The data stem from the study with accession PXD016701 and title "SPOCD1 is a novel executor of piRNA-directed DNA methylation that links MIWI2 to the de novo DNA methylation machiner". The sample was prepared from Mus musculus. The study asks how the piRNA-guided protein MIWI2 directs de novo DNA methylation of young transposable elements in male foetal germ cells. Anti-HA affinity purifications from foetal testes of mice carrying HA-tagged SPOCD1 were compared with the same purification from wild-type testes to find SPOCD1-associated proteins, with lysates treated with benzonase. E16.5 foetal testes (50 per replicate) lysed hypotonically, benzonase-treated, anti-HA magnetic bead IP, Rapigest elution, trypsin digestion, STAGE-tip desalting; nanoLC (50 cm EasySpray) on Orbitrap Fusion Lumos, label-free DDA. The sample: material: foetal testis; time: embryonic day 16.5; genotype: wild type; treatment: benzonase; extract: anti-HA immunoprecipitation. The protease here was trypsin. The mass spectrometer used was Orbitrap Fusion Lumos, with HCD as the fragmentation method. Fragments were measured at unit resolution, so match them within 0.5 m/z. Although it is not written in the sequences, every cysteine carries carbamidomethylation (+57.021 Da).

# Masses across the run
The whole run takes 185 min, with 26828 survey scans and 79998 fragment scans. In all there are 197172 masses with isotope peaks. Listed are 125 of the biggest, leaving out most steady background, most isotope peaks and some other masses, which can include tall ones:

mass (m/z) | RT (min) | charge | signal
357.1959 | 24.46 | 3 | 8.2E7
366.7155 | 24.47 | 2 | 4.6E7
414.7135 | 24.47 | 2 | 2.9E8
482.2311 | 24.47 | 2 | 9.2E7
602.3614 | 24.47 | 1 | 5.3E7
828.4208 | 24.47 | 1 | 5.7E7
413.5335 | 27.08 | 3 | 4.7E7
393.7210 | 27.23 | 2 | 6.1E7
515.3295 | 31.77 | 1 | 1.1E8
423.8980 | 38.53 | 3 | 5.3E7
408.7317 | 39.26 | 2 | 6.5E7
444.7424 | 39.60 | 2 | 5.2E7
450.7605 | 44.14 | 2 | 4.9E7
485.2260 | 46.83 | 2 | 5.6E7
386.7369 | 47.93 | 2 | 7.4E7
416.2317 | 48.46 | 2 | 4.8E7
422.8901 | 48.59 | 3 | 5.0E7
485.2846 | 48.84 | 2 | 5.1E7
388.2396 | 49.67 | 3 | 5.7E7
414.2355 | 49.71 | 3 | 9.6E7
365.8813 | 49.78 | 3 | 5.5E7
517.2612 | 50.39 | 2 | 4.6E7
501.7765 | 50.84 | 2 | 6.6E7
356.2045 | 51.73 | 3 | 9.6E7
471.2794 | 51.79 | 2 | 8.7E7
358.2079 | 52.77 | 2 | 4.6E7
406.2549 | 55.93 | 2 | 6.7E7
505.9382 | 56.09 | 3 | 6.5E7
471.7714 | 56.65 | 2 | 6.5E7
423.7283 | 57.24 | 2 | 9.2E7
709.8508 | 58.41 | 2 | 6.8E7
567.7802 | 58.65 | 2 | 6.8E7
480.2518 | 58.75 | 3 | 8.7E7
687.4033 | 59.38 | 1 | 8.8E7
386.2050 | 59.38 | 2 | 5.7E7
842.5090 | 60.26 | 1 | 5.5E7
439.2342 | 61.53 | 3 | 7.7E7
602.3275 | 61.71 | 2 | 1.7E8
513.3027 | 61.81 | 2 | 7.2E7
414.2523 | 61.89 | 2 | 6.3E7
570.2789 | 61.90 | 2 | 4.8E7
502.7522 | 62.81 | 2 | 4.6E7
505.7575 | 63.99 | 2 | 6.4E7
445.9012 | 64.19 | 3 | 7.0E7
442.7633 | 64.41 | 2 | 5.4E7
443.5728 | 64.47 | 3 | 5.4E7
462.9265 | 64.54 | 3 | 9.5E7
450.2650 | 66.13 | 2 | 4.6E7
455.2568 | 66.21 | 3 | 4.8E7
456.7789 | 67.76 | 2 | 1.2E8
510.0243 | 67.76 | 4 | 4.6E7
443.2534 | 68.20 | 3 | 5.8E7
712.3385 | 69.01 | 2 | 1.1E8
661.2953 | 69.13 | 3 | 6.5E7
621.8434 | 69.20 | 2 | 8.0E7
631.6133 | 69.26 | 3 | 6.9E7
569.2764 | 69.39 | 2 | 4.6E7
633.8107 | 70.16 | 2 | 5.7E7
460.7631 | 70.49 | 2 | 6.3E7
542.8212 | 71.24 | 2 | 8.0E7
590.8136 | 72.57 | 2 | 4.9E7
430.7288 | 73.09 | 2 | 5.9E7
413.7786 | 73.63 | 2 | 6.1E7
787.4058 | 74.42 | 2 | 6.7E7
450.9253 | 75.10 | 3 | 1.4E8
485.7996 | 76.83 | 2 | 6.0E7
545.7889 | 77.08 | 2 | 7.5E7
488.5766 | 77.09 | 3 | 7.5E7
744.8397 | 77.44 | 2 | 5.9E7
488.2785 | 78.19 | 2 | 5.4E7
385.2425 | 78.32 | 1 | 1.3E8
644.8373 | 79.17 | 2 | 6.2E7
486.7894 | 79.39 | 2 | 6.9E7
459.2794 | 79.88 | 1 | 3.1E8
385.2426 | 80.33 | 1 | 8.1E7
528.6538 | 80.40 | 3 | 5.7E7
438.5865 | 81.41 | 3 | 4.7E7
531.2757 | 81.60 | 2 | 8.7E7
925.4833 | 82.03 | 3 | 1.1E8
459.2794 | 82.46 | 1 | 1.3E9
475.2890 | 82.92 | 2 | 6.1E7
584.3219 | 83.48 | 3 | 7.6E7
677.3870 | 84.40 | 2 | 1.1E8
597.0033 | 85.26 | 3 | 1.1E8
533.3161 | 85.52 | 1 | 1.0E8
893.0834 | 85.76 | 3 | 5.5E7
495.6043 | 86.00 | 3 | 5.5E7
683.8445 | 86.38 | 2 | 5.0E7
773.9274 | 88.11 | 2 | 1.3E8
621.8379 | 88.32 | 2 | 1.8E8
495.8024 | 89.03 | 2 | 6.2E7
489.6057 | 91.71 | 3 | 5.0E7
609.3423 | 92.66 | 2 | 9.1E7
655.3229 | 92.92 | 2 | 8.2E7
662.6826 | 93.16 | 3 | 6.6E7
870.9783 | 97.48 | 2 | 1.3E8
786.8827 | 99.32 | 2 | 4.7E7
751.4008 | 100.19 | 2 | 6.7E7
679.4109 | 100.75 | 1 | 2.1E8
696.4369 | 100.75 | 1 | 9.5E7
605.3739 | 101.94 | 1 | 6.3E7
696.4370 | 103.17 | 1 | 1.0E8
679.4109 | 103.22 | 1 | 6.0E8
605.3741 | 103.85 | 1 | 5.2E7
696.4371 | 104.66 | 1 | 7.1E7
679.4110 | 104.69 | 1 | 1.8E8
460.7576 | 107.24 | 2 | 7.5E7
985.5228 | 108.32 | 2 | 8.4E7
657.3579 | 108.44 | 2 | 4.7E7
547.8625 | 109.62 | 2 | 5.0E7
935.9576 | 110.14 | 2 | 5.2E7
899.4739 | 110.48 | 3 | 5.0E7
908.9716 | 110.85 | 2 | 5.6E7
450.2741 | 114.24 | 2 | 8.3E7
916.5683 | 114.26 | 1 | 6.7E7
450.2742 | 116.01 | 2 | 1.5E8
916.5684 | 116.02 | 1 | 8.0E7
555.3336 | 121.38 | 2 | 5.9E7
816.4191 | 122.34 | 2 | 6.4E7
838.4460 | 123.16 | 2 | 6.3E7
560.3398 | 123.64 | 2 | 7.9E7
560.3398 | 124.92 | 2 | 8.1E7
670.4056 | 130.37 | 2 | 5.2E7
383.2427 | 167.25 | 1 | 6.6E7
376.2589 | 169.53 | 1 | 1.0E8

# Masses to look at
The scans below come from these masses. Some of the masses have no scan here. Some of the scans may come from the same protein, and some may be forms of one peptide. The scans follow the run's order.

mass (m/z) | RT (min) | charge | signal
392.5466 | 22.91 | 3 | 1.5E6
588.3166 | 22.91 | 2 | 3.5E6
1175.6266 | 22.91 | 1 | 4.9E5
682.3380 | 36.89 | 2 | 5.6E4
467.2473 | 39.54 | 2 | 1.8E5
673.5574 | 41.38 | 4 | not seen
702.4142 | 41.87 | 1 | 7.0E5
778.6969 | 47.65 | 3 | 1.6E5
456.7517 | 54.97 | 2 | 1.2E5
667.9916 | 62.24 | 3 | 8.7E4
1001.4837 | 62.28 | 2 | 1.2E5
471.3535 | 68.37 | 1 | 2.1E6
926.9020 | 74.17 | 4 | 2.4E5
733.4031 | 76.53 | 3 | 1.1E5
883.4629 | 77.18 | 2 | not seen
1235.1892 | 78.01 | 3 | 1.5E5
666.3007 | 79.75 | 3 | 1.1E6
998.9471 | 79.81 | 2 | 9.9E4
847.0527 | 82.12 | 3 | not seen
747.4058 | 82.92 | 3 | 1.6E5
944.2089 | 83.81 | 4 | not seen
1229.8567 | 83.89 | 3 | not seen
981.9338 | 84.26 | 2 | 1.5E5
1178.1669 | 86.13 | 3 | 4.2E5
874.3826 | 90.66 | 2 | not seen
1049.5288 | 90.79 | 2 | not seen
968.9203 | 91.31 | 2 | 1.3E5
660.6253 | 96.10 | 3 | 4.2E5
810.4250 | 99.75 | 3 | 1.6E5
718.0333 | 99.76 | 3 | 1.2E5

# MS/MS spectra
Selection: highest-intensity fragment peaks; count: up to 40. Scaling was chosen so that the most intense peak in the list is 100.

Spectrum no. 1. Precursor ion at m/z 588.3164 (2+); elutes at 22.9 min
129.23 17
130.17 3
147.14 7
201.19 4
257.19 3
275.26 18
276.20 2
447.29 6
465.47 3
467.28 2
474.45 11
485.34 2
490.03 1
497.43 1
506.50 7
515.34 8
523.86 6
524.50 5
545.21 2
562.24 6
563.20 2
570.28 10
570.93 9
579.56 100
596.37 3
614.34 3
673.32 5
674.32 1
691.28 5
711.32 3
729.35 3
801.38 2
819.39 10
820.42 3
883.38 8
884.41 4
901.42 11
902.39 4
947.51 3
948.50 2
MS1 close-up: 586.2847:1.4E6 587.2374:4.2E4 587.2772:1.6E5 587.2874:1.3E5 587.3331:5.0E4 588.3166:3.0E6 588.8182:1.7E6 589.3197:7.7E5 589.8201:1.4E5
Interpretation: QEVQSLSKEK
Match confidence: fairly confident
Labelled peaks:
m/z 129.23: y1-H2O
m/z 147.14: y1
m/z 467.28: b4-H2O
m/z 524.50: y9++
m/z 579.56: precursor-H2O++
m/z 673.32: y6-H2O
m/z 691.28: y6
m/z 801.38: y7-H2O
m/z 819.39: y7
m/z 820.42: y7 isotope
m/z 883.38: b8-NH3
m/z 884.41: b8-NH3 isotope
m/z 901.42: y8-NH3
m/z 902.39: y8-NH3 isotope

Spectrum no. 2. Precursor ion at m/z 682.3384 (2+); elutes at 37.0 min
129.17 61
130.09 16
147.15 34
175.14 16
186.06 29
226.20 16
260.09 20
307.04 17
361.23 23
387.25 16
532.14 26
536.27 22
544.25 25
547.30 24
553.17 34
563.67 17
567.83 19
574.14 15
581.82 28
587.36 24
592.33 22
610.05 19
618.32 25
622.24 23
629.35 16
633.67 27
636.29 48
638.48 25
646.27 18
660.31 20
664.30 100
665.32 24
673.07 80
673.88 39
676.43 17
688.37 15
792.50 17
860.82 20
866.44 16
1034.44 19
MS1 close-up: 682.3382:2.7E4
Interpretation: SGGKGGEDESVTLK
Match confidence: confident
Labelled peaks:
m/z 129.17: y1-H2O
m/z 147.15: y1
m/z 260.09: y2
m/z 361.23: y3
m/z 387.25: b5
m/z 547.30: y5
m/z 553.17: b12++
m/z 581.82: y11++
m/z 660.31: a8
m/z 673.07: precursor-H2O++
m/z 676.43: y6
m/z 688.37: b8
m/z 1034.44: y10

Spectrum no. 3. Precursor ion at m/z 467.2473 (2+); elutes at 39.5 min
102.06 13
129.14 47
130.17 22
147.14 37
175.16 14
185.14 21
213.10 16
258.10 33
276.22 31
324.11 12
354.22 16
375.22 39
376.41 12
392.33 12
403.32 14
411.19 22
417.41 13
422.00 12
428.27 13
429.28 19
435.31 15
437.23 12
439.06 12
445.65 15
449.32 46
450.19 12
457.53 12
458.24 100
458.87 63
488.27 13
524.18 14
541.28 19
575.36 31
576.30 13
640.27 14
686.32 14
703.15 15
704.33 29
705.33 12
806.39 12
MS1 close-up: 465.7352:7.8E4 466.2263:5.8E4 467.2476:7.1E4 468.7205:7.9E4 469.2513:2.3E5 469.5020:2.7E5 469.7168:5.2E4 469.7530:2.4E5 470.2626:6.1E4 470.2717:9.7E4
Interpretation: QTESLVEK
Match confidence: confident
Labelled peaks:
m/z 129.14: y1-H2O
m/z 147.14: y1
m/z 213.10: b2-NH3
m/z 276.22: y2
m/z 375.22: y3
m/z 376.41: y3 isotope
m/z 403.32: y7++
m/z 428.27: b4-H2O
m/z 458.24: precursor-H2O++
m/z 488.27: y4
m/z 541.28: b5-H2O
m/z 575.36: y5
m/z 576.30: y5 isotope
m/z 640.27: b6-H2O
m/z 704.33: y6
m/z 705.33: y6 isotope

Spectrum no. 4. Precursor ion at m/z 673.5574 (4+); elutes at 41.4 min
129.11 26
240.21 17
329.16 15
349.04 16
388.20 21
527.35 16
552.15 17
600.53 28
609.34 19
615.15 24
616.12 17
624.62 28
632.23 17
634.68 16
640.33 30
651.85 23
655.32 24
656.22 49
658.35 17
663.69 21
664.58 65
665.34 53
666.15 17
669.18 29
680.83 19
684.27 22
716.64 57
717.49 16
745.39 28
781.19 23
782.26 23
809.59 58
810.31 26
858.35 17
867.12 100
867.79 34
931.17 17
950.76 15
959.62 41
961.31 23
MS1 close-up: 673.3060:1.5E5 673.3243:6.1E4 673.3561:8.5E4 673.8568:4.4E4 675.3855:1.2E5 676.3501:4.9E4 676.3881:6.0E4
Interpretation: QAEQSSAAGQDGEAGRMDTEEARPAK via the M+1 peak
Match confidence: fairly confident
Labelled peaks:
m/z 129.11: y1-H2O
m/z 329.16: b3
m/z 640.33: y18+++
m/z 669.18: precursor-H2O++++
m/z 680.83: y12++
m/z 684.27: b7-H2O
m/z 716.64: y13++ or y21+++
m/z 745.39: a8 or y22+++
m/z 781.19: y14++
m/z 809.59: y15++
m/z 867.12: y16++
m/z 931.17: y17++
m/z 959.62: y18++

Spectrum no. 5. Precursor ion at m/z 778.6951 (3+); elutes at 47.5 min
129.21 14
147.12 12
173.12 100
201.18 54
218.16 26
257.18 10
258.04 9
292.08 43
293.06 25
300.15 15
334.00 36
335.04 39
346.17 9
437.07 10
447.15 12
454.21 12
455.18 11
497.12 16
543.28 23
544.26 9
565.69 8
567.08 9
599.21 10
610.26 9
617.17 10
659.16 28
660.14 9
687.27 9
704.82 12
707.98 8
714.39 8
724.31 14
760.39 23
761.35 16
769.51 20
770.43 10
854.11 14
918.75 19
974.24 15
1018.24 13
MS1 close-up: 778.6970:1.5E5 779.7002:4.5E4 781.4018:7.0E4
Interpretation: TVVAQECVHQNENNTYTAQK
Match confidence: fairly confident
Labelled peaks:
m/z 147.12: y1
m/z 173.12: a2
m/z 201.18: b2
m/z 257.18: y2-H2O
m/z 300.15: b3
m/z 346.17: y3
m/z 447.15: y4
m/z 610.26: y5
m/z 724.31: y12++
m/z 760.39: a7
m/z 854.11: y14++ or b15-H2O++
m/z 918.75: y15++
m/z 1018.24: y17++

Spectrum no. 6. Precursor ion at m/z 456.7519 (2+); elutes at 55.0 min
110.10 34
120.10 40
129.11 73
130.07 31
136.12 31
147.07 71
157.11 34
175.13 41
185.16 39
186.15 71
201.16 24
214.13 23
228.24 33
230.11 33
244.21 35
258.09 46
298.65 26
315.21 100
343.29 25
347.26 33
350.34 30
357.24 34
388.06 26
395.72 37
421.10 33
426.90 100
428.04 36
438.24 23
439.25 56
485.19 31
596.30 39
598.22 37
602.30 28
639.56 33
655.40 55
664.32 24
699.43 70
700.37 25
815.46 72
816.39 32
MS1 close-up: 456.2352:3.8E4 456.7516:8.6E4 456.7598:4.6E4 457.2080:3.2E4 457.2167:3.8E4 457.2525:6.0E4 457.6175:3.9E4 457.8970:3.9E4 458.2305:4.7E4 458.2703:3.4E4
Interpretation: PCVQLPAK
Match confidence: confident
Labelled peaks:
m/z 129.11: y1-H2O
m/z 147.07: y1
m/z 201.16: y2-NH3
m/z 230.11: a2
m/z 258.09: b2
m/z 315.21: y3
m/z 357.24: b3
m/z 485.19: b4
m/z 598.22: b5
m/z 655.40: y6
m/z 815.46: y7
m/z 816.39: y7 isotope

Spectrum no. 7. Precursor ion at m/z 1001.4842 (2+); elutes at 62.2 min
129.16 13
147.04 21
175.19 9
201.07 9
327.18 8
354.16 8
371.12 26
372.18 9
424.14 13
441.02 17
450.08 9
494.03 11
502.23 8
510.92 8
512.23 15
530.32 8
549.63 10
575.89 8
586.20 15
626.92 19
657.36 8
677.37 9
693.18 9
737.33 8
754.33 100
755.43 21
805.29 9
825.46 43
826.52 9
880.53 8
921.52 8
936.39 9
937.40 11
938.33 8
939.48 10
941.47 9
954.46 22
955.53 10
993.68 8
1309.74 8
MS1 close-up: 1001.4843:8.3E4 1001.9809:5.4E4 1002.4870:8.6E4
Interpretation: GGEGASAYQVQEAPASQPVR
Match confidence: confident
Labelled peaks:
m/z 175.19: y1
m/z 354.16: b5-H2O or y3-NH3
m/z 371.12: y3
m/z 441.02: b6-H2O
m/z 502.23: a7
m/z 512.23: b7-H2O
m/z 530.32: b7
m/z 586.20: y5
m/z 657.36: y6
m/z 693.18: b8
m/z 737.33: y7-NH3 or y13++
m/z 754.33: y7
m/z 755.43: y7 isotope
m/z 825.46: y8
m/z 826.52: y8 isotope
m/z 936.39: y9-H2O
m/z 937.40: y9-NH3
m/z 938.33: y9-NH3 isotope
m/z 954.46: y9
m/z 955.53: y9 isotope
m/z 1309.74: y12

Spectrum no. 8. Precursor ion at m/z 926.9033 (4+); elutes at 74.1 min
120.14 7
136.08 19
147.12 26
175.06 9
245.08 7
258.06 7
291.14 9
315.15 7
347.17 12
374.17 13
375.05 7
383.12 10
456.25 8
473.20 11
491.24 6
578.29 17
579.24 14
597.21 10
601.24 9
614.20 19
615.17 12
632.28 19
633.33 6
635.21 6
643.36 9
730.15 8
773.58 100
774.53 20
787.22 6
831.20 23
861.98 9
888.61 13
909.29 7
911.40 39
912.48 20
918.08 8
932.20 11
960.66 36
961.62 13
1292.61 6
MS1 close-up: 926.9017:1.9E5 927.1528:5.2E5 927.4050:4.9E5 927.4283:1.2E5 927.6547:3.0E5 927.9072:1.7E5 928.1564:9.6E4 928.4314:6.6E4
Interpretation: QGSGSSQPM(ox)EVQEGYGFGSDDPYSSAEPHVSGMKR
Match confidence: fairly confident
Labelled peaks:
m/z 120.14: Imm-F
m/z 136.08: Imm-Y
m/z 175.06: y1
m/z 245.08: a3
m/z 456.25: y8++
m/z 473.20: y4-H2O
m/z 491.24: y4
m/z 578.29: y5
m/z 614.20: b7-H2O
m/z 632.28: b7
m/z 633.33: b7 isotope
m/z 643.36: y12++
m/z 773.58: y14++
m/z 831.20: y15++
m/z 888.61: y16++
m/z 911.40: y8
m/z 912.48: y8 isotope
m/z 932.20: y17++
m/z 960.66: y18++

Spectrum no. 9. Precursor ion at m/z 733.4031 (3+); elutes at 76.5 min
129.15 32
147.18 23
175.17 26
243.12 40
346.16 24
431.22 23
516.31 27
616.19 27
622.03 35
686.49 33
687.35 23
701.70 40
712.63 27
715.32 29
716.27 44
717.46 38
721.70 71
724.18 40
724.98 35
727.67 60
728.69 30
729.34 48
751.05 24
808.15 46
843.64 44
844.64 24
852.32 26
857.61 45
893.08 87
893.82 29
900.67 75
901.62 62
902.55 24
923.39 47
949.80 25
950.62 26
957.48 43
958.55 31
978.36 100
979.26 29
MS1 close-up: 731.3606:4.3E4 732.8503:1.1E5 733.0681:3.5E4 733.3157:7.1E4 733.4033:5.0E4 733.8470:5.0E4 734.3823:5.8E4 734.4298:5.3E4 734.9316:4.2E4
Interpretation: NQGLALERVETEKLELAQR via the M+1 peak
Match confidence: fairly confident
Labelled peaks:
m/z 175.17: y1
m/z 243.12: b2
m/z 616.19: y5
m/z 729.34: y6
m/z 857.61: y7 or y14++
m/z 893.08: y15++
m/z 949.80: y16++
m/z 978.36: y17++

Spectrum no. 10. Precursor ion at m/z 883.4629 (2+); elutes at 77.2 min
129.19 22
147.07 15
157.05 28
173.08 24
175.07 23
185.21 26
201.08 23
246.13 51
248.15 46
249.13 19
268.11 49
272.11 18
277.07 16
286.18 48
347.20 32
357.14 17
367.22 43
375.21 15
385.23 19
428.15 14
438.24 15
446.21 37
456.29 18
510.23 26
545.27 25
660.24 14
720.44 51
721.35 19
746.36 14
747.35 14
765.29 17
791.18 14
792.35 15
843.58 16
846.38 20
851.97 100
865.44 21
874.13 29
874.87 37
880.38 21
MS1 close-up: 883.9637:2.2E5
Interpretation: AITVASQTNCPLYVTK
Match confidence: confident
Labelled peaks:
m/z 129.19: y1-H2O
m/z 147.07: y1
m/z 157.05: a2
m/z 185.21: b2
m/z 248.15: y2
m/z 268.11: b3-H2O
m/z 286.18: b3
m/z 347.20: y3
m/z 367.22: b4-H2O
m/z 385.23: b4
m/z 438.24: b5-H2O
m/z 456.29: b5
m/z 510.23: y4
m/z 720.44: y6
m/z 721.35: y6 isotope
m/z 874.87: precursor-H2O++
m/z 880.38: y7

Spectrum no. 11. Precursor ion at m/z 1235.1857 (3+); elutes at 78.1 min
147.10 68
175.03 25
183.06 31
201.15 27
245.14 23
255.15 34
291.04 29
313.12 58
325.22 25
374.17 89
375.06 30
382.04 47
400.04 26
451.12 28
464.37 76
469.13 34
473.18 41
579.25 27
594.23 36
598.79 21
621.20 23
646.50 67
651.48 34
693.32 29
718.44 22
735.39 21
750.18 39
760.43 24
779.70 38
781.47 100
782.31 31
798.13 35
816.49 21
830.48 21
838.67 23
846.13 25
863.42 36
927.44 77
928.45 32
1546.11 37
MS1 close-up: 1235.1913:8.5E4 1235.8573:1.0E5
Interpretation: (pyro)-QGSGSSQPM(ox)EVQEGYGFGSDDPYSSAEPHVSGM(ox)KR
Match confidence: fairly confident
Labelled peaks:
m/z 175.03: y1
m/z 313.12: b4
m/z 382.04: b5-H2O
m/z 400.04: b5
m/z 464.37: y8++
m/z 469.13: b6-H2O
m/z 594.23: y5
m/z 651.48: y12++
m/z 693.32: y6
m/z 781.47: y14++ or y22-H2O+++
m/z 830.48: y7
m/z 838.67: y15++
m/z 927.44: y8
m/z 928.45: y8 isotope

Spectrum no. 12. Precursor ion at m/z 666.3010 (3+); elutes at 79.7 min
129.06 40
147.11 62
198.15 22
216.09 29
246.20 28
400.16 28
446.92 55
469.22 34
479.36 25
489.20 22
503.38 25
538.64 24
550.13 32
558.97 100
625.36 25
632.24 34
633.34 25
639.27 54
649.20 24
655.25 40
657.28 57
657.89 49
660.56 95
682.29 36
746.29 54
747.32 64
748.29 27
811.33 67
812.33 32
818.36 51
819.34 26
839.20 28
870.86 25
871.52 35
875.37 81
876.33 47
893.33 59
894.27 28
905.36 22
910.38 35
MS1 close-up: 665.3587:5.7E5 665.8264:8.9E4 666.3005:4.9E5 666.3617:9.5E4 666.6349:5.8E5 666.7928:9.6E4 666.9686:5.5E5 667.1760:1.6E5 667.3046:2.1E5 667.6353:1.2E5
Interpretation: QQCYSKDIVENYFM(ox)R
Match confidence: fairly confident
Labelled peaks:
m/z 400.16: b3-NH3
m/z 469.22: y3
m/z 503.38: b8-H2O++
m/z 632.24: y4
m/z 649.20: b5-H2O
m/z 660.56: precursor-H2O+++
m/z 746.29: y5
m/z 870.86: y13++
m/z 875.37: y6
m/z 876.33: y6 isotope
m/z 910.38: b7

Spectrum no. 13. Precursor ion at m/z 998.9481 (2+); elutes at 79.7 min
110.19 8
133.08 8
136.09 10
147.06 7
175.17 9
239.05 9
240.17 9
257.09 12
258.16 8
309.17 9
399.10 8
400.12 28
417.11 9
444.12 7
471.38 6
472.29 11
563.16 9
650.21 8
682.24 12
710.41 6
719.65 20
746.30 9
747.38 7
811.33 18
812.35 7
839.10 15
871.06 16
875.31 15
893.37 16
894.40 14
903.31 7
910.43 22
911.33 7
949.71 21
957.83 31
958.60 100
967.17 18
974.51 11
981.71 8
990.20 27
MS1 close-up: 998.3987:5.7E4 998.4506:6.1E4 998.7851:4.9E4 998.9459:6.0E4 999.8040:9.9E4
The same neutral mass as scan 12, in a different charge state and at about the same time. Shared peaks include that scan's b7, y5, y6 and y13++.
Interpretation: QQCYSKDIVENYFM(ox)R
Match confidence: confident
Labelled peaks:
m/z 136.09: Imm-Y
m/z 175.17: y1
m/z 239.05: b2-H2O
m/z 240.17: b2-NH3
m/z 257.09: b2
m/z 399.10: b3-H2O
m/z 400.12: b3-NH3
m/z 417.11: b3
m/z 563.16: b4-NH3
m/z 650.21: b5-NH3
m/z 746.30: y5
m/z 871.06: y13++
m/z 875.31: y6
m/z 893.37: b7-NH3
m/z 910.43: b7
m/z 911.33: b7 isotope
m/z 974.51: y7
m/z 990.20: precursor-H2O++

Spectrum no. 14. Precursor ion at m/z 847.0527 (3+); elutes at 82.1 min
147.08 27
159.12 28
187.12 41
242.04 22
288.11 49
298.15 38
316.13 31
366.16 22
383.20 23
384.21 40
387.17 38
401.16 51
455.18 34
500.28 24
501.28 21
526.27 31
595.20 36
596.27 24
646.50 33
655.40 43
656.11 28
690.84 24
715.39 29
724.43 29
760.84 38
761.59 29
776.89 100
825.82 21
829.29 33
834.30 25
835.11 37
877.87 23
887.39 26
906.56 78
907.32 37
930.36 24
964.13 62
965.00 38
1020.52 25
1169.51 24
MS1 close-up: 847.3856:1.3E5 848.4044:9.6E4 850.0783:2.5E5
Interpretation: VSEALLDGSFGNCSSQYEEYRK
Match confidence: confident
Labelled peaks:
m/z 147.08: y1
m/z 159.12: a2
m/z 187.12: b2
m/z 288.11: a3
m/z 298.15: b3-H2O or y4++
m/z 316.13: b3
m/z 387.17: b4
m/z 500.28: b5
m/z 724.43: y5
m/z 760.84: y12++
m/z 825.82: y13-NH3++ or y13-H2O++
m/z 834.30: y13++
m/z 877.87: y14++
m/z 887.39: y6
m/z 906.56: y15++
m/z 964.13: y16++
m/z 1020.52: y17++

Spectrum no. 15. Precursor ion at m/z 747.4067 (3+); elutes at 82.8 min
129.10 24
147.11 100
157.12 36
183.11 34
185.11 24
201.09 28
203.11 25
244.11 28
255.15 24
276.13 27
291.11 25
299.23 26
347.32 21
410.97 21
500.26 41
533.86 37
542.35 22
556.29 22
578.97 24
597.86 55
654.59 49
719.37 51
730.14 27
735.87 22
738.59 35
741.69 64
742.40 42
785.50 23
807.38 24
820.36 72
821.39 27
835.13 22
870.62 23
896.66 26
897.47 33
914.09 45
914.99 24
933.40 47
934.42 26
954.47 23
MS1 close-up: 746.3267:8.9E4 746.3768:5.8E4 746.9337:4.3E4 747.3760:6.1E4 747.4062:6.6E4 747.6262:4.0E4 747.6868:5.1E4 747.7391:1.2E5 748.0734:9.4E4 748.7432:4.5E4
Interpretation: RPVFPPLSGDQLLTGKEETR
Match confidence: confident
Labelled peaks:
m/z 129.10: a1
m/z 157.12: y1-H2O
m/z 203.11: y3++
m/z 276.13: y2
m/z 299.23: b5++
m/z 410.97: y7++
m/z 500.26: b4
m/z 533.86: b10++
m/z 578.97: y10-H2O++
m/z 597.86: b11++
m/z 654.59: b12++
m/z 719.37: y6
m/z 741.69: precursor-H2O+++
m/z 807.38: b7
m/z 820.36: y7
m/z 821.39: y7 isotope
m/z 933.40: y8
m/z 934.42: y8 isotope

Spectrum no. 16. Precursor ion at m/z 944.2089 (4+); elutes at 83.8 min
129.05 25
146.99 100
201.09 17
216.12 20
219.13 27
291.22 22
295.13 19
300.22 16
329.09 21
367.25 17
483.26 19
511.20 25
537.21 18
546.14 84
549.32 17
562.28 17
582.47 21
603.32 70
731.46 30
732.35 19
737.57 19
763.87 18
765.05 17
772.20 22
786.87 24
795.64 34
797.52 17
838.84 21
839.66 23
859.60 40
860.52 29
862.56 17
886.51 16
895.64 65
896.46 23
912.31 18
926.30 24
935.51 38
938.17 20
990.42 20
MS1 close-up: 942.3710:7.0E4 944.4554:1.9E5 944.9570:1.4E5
Interpretation: GHQQAQDTSMISEQDSQLLSKPLTCGGGSGIVQSTK
Match confidence: fairly confident
Labelled peaks:
m/z 129.05: y1-H2O
m/z 146.99: y1
m/z 295.13: a3
m/z 562.28: y5
m/z 731.46: y15++
m/z 795.64: y16++
m/z 838.84: y17++
m/z 886.51: y18-H2O++
m/z 895.64: y18++
m/z 990.42: y11

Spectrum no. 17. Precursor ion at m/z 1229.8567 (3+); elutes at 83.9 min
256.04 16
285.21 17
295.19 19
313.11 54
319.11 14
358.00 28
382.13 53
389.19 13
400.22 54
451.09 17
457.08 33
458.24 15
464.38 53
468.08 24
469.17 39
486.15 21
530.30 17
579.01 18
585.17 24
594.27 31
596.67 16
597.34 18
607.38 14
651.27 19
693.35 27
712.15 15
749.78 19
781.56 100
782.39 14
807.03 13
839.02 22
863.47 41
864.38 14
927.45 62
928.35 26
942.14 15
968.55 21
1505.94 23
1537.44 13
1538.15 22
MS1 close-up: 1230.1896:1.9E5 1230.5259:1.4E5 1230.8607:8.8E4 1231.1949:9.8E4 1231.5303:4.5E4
Compared with scan 11, the neutral mass is about 15.99 Da lighter. Shared peaks include scan 11's b4, b5, y5, y6, y8, y8++, y12++ and y15++.
Interpretation: (pyro)-QGSGSSQPMEVQEGYGFGSDDPYSSAEPHVSGM(ox)KR
Match confidence: fairly confident
Labelled peaks:
m/z 256.04: b3
m/z 285.21: y2-H2O
m/z 313.11: b4
m/z 382.13: b5-H2O
m/z 400.22: b5
m/z 464.38: y8++
m/z 469.17: b6-H2O
m/z 594.27: y5
m/z 651.27: y12++
m/z 693.35: y6
m/z 712.15: b8
m/z 781.56: y14++
m/z 839.02: y15++
m/z 927.45: y8
m/z 928.35: y8 isotope
m/z 968.55: y18++
m/z 1537.44: y28++

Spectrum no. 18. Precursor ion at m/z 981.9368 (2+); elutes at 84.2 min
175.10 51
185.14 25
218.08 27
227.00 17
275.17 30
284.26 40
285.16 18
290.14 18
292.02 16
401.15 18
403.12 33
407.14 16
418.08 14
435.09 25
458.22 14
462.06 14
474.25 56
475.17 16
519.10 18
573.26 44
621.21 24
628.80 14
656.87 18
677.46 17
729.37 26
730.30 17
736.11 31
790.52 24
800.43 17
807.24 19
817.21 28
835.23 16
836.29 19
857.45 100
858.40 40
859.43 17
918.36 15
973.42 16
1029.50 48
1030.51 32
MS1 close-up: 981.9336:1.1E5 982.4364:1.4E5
Interpretation: CGGCGEDVVGDGAGVVALDR
Match confidence: confident
Labelled peaks:
m/z 175.10: y1
m/z 218.08: b2
m/z 275.17: b3
m/z 290.14: y2
m/z 403.12: y3
m/z 407.14: a4
m/z 435.09: b4
m/z 474.25: y4
m/z 475.17: y4 isotope
m/z 573.26: y5
m/z 621.21: b6
m/z 729.37: y7
m/z 736.11: b7
m/z 800.43: y8
m/z 807.24: a8
m/z 817.21: b8-H2O
m/z 835.23: b8
m/z 857.45: y9
m/z 858.40: y9 isotope
m/z 1029.50: y11
m/z 1030.51: y11 isotope

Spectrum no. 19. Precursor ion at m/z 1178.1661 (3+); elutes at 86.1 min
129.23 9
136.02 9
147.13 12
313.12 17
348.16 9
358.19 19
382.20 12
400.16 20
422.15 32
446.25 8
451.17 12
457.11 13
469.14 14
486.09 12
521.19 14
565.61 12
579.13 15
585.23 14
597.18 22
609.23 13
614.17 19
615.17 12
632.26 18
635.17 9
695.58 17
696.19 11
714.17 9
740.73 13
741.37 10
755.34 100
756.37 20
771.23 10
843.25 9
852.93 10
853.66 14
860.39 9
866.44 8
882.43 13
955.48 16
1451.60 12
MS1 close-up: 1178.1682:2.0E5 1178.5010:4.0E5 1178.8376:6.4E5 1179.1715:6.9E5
Interpretation: QGSGSSQPMEVQEGYGFGSDDPYSSAEPHVSGMK
Match confidence: fairly confident
Labelled peaks:
m/z 136.02: Imm-Y
m/z 147.13: y1
m/z 313.12: b4-NH3
m/z 400.16: b5-NH3
m/z 422.15: y4
m/z 486.09: b6-H2O
m/z 521.19: y5
m/z 614.17: b7-H2O
m/z 632.26: b7
m/z 695.58: y13++
m/z 755.34: y7
m/z 756.37: y7 isotope
m/z 860.39: b9
m/z 866.44: y8-H2O
m/z 882.43: y17++
m/z 955.48: y9
m/z 1451.60: y27++

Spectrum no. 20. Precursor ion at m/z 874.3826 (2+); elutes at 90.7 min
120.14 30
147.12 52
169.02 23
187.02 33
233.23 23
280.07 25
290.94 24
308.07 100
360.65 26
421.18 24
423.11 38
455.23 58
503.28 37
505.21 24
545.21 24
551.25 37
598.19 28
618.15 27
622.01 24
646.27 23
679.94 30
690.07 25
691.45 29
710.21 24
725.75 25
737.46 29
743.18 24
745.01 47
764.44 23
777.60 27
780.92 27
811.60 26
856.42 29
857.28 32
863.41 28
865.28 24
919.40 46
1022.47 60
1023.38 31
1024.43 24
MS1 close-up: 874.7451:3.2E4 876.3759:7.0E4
Interpretation: FCM(ox)ISAPFCDSQLR
Match confidence: fairly confident
Labelled peaks:
m/z 280.07: a2
m/z 308.07: b2
m/z 455.23: b3
m/z 503.28: y4
m/z 865.28: precursor-H2O++
m/z 1022.47: y8
m/z 1023.38: y8 isotope

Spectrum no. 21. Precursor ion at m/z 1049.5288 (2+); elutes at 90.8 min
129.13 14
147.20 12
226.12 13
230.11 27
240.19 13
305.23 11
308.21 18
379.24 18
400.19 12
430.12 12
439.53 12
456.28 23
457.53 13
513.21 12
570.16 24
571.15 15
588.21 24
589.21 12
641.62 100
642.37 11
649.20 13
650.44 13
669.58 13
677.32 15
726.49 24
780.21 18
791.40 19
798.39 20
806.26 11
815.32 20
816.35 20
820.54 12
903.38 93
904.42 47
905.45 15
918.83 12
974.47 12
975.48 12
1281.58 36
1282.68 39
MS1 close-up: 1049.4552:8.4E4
Interpretation: no confident match

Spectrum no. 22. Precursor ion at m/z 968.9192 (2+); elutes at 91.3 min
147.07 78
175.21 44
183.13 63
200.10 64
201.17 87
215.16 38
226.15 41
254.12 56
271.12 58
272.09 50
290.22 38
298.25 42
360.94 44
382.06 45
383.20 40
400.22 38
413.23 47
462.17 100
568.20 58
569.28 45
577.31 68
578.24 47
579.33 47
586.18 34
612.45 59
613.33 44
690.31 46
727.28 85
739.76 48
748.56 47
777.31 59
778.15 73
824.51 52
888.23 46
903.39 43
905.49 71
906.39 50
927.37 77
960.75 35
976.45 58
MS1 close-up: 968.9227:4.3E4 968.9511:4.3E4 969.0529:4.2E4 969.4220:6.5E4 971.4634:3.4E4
Interpretation: EAAQWMDEAQSLDTADR
Match confidence: confident
Labelled peaks:
m/z 175.21: y1
m/z 201.17: b2
m/z 254.12: b3-H2O
m/z 290.22: y2
m/z 400.22: b4
m/z 462.17: y4
m/z 568.20: b5-H2O
m/z 577.31: y5
m/z 586.18: b5
m/z 690.31: y6
m/z 777.31: y7
m/z 905.49: y8
m/z 906.39: y8 isotope
m/z 976.45: y9

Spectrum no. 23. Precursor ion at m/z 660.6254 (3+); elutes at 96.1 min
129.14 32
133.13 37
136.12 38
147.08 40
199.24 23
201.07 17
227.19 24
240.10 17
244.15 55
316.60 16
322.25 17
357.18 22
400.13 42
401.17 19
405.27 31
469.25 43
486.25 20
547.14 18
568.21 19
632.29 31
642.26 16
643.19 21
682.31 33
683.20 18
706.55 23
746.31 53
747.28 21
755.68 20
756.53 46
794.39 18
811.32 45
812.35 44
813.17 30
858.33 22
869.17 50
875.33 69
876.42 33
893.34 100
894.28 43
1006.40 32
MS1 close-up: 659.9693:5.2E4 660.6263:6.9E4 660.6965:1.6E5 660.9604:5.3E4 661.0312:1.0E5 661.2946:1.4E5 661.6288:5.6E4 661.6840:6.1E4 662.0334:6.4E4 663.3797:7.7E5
Against scan 12, this peptide measures about 17.03 Da lighter. Recurring here: that scan's y3, y4, y5 and y6. Moved by the same mass: scan 12's b7 to 893.34.
Interpretation: (pyro)-QQCYSKDIVENYFM(ox)R
Match confidence: confident
Labelled peaks:
m/z 136.12: Imm-Y
m/z 240.10: b2
m/z 316.60: y4++
m/z 322.25: y2
m/z 400.13: b3
m/z 469.25: y3
m/z 632.29: y4
m/z 746.31: y5
m/z 747.28: y5 isotope
m/z 756.53: b12++
m/z 858.33: y6-NH3
m/z 875.33: y6
m/z 876.42: y6 isotope
m/z 893.34: b7
m/z 894.28: b7 isotope
m/z 1006.40: b8

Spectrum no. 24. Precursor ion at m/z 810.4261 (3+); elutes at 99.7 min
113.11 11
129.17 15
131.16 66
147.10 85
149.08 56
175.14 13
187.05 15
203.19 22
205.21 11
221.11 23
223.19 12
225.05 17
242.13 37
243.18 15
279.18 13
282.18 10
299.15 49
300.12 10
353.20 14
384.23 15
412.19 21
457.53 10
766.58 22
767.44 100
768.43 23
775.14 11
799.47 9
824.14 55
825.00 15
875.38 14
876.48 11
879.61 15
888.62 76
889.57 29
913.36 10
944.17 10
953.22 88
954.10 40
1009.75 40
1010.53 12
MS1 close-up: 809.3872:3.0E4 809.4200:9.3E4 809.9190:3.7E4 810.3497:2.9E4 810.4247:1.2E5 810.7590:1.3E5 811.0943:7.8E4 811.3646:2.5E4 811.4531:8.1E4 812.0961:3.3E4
Interpretation: IQGLLEEIGNTRDDLATSQLSR
Match confidence: fairly confident
Labelled peaks:
m/z 175.14: y1
m/z 225.05: b2-NH3
m/z 242.13: b2
m/z 282.18: b3-NH3
m/z 299.15: b3
m/z 384.23: a4
m/z 412.19: b4
m/z 767.44: y14++
m/z 824.14: y15++
m/z 875.38: y8
m/z 879.61: y16-H2O++ or b8-NH3
m/z 888.62: y16++
m/z 944.17: y17-H2O++
m/z 953.22: y17++
m/z 1009.75: y18++

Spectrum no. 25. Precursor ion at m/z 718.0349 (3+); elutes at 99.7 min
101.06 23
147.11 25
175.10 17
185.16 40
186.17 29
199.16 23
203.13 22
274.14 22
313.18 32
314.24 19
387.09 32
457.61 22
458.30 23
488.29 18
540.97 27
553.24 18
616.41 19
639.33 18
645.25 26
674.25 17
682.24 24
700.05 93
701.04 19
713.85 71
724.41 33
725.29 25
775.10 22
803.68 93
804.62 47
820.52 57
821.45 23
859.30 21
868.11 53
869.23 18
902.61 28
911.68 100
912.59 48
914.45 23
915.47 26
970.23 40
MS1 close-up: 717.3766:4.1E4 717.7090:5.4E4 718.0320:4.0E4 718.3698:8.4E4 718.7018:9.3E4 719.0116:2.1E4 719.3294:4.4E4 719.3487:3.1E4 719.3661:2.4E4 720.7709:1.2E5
Interpretation: DSQSEGTAQLDSIGFSIIRK
Match confidence: fairly confident
Labelled peaks:
m/z 147.11: y1
m/z 175.10: a2
m/z 203.13: b2
m/z 313.18: b3-H2O
m/z 616.41: y5
m/z 724.41: y13++
m/z 775.10: y14++
m/z 803.68: y15++
m/z 820.52: y7
m/z 821.45: y7 isotope
m/z 868.11: y16++
m/z 902.61: y17-H2O++
m/z 911.68: y17++

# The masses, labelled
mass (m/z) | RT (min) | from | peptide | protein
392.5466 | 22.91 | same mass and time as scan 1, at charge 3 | QEVQSLSKEK | Dpysl3
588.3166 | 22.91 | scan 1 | QEVQSLSKEK | Dpysl3
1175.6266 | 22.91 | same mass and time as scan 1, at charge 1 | QEVQSLSKEK | Dpysl3
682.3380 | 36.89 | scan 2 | SGGKGGEDESVTLK | Arhgap26
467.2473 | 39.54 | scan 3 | QTESLVEK | Ncapd2
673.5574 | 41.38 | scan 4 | QAEQSSAAGQDGEAGRMDTEEARPAK via the M+1 peak | Pno1
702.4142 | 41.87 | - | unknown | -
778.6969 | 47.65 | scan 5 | TVVAQECVHQNENNTYTAQK | N4bp2
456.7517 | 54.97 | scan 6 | PCVQLPAK | Naa16
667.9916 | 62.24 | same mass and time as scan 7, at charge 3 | GGEGASAYQVQEAPASQPVR | N4bp2
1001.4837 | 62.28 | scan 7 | GGEGASAYQVQEAPASQPVR | N4bp2
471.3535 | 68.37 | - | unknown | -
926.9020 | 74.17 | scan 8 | QGSGSSQPM(ox)EVQEGYGFGSDDPYSSAEPHVSGMKR | Trim28
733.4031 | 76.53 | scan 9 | NQGLALERVETEKLELAQR via the M+1 peak | Cenpe
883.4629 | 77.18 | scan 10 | AITVASQTNCPLYVTK | Dpysl3
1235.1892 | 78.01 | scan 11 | (pyro)-QGSGSSQPM(ox)EVQEGYGFGSDDPYSSAEPHVSGM(ox)KR | Trim28
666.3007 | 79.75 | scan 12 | QQCYSKDIVENYFM(ox)R | Trim28
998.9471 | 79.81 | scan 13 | QQCYSKDIVENYFM(ox)R | Trim28
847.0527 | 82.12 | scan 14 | VSEALLDGSFGNCSSQYEEYRK | Naa16
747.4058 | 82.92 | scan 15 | RPVFPPLSGDQLLTGKEETR | Pno1
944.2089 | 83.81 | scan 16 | GHQQAQDTSMISEQDSQLLSKPLTCGGGSGIVQSTK | Cenpe
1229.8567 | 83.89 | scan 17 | (pyro)-QGSGSSQPMEVQEGYGFGSDDPYSSAEPHVSGM(ox)KR | Trim28
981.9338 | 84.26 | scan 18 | CGGCGEDVVGDGAGVVALDR | Trip6
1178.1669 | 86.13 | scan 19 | QGSGSSQPMEVQEGYGFGSDDPYSSAEPHVSGMK | Trim28
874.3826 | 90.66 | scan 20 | FCM(ox)ISAPFCDSQLR | Ncapd2
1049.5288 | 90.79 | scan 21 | unknown | -
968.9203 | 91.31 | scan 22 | EAAQWMDEAQSLDTADR | Naa16
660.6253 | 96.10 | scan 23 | (pyro)-QQCYSKDIVENYFM(ox)R | Trim28
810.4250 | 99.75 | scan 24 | IQGLLEEIGNTRDDLATSQLSR | Cenpe
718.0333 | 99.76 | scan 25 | DSQSEGTAQLDSIGFSIIRK | Arhgap26

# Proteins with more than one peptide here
- Scans 1 and 10: 2 peptides of Dihydropyrimidinase-related protein 3 (Dpysl3, Q62188). These scans cover residues 150-159 and 239-254 of its 570 residues.
- Scans 2 and 25: 2 peptides of Rho GTPase-activating protein 26 (Arhgap26, Q6ZQ82). These scans cover residues 307-320 and 376-395 of its 814 residues.
- Scans 3 and 20: 2 peptides of Condensin complex subunit 1 (Ncapd2, Q8K2Z4). These scans cover residues 1034-1047 and 1192-1199 of its 1392 residues.
- Scans 4 and 15: 2 peptides of RNA-binding protein PNO1 (Pno1, Q9CPS7). These scans cover residues 27-72 of its 248 residues.
- Scans 5 and 7: 2 peptides of NEDD4-binding protein 2-like 2 (N4bp2, F8VQG7). These scans cover residues 335-354 and 1479-1498 of its 1678 residues.
- Scans 6, 14 and 22: 3 peptides of N-alpha-acetyltransferase 16, NatA auxiliary subunit (Naa16, Q9DBB4). These scans cover residues 2-9, 426-442 and 804-825 of its 864 residues.
- Scans 8, 11, 12, 13, 17, 19 and 23: 3 peptides of Transcription intermediary factor 1-beta (Trim28, Q62318). These scans cover residues 123-137 and 436-470 of its 834 residues.
- Scans 9, 16 and 24: 3 peptides of Centromere-associated protein E (Cenpe, Q6RT24). These scans cover residues 791-812, 1164-1182 and 2281-2316 of its 2474 residues.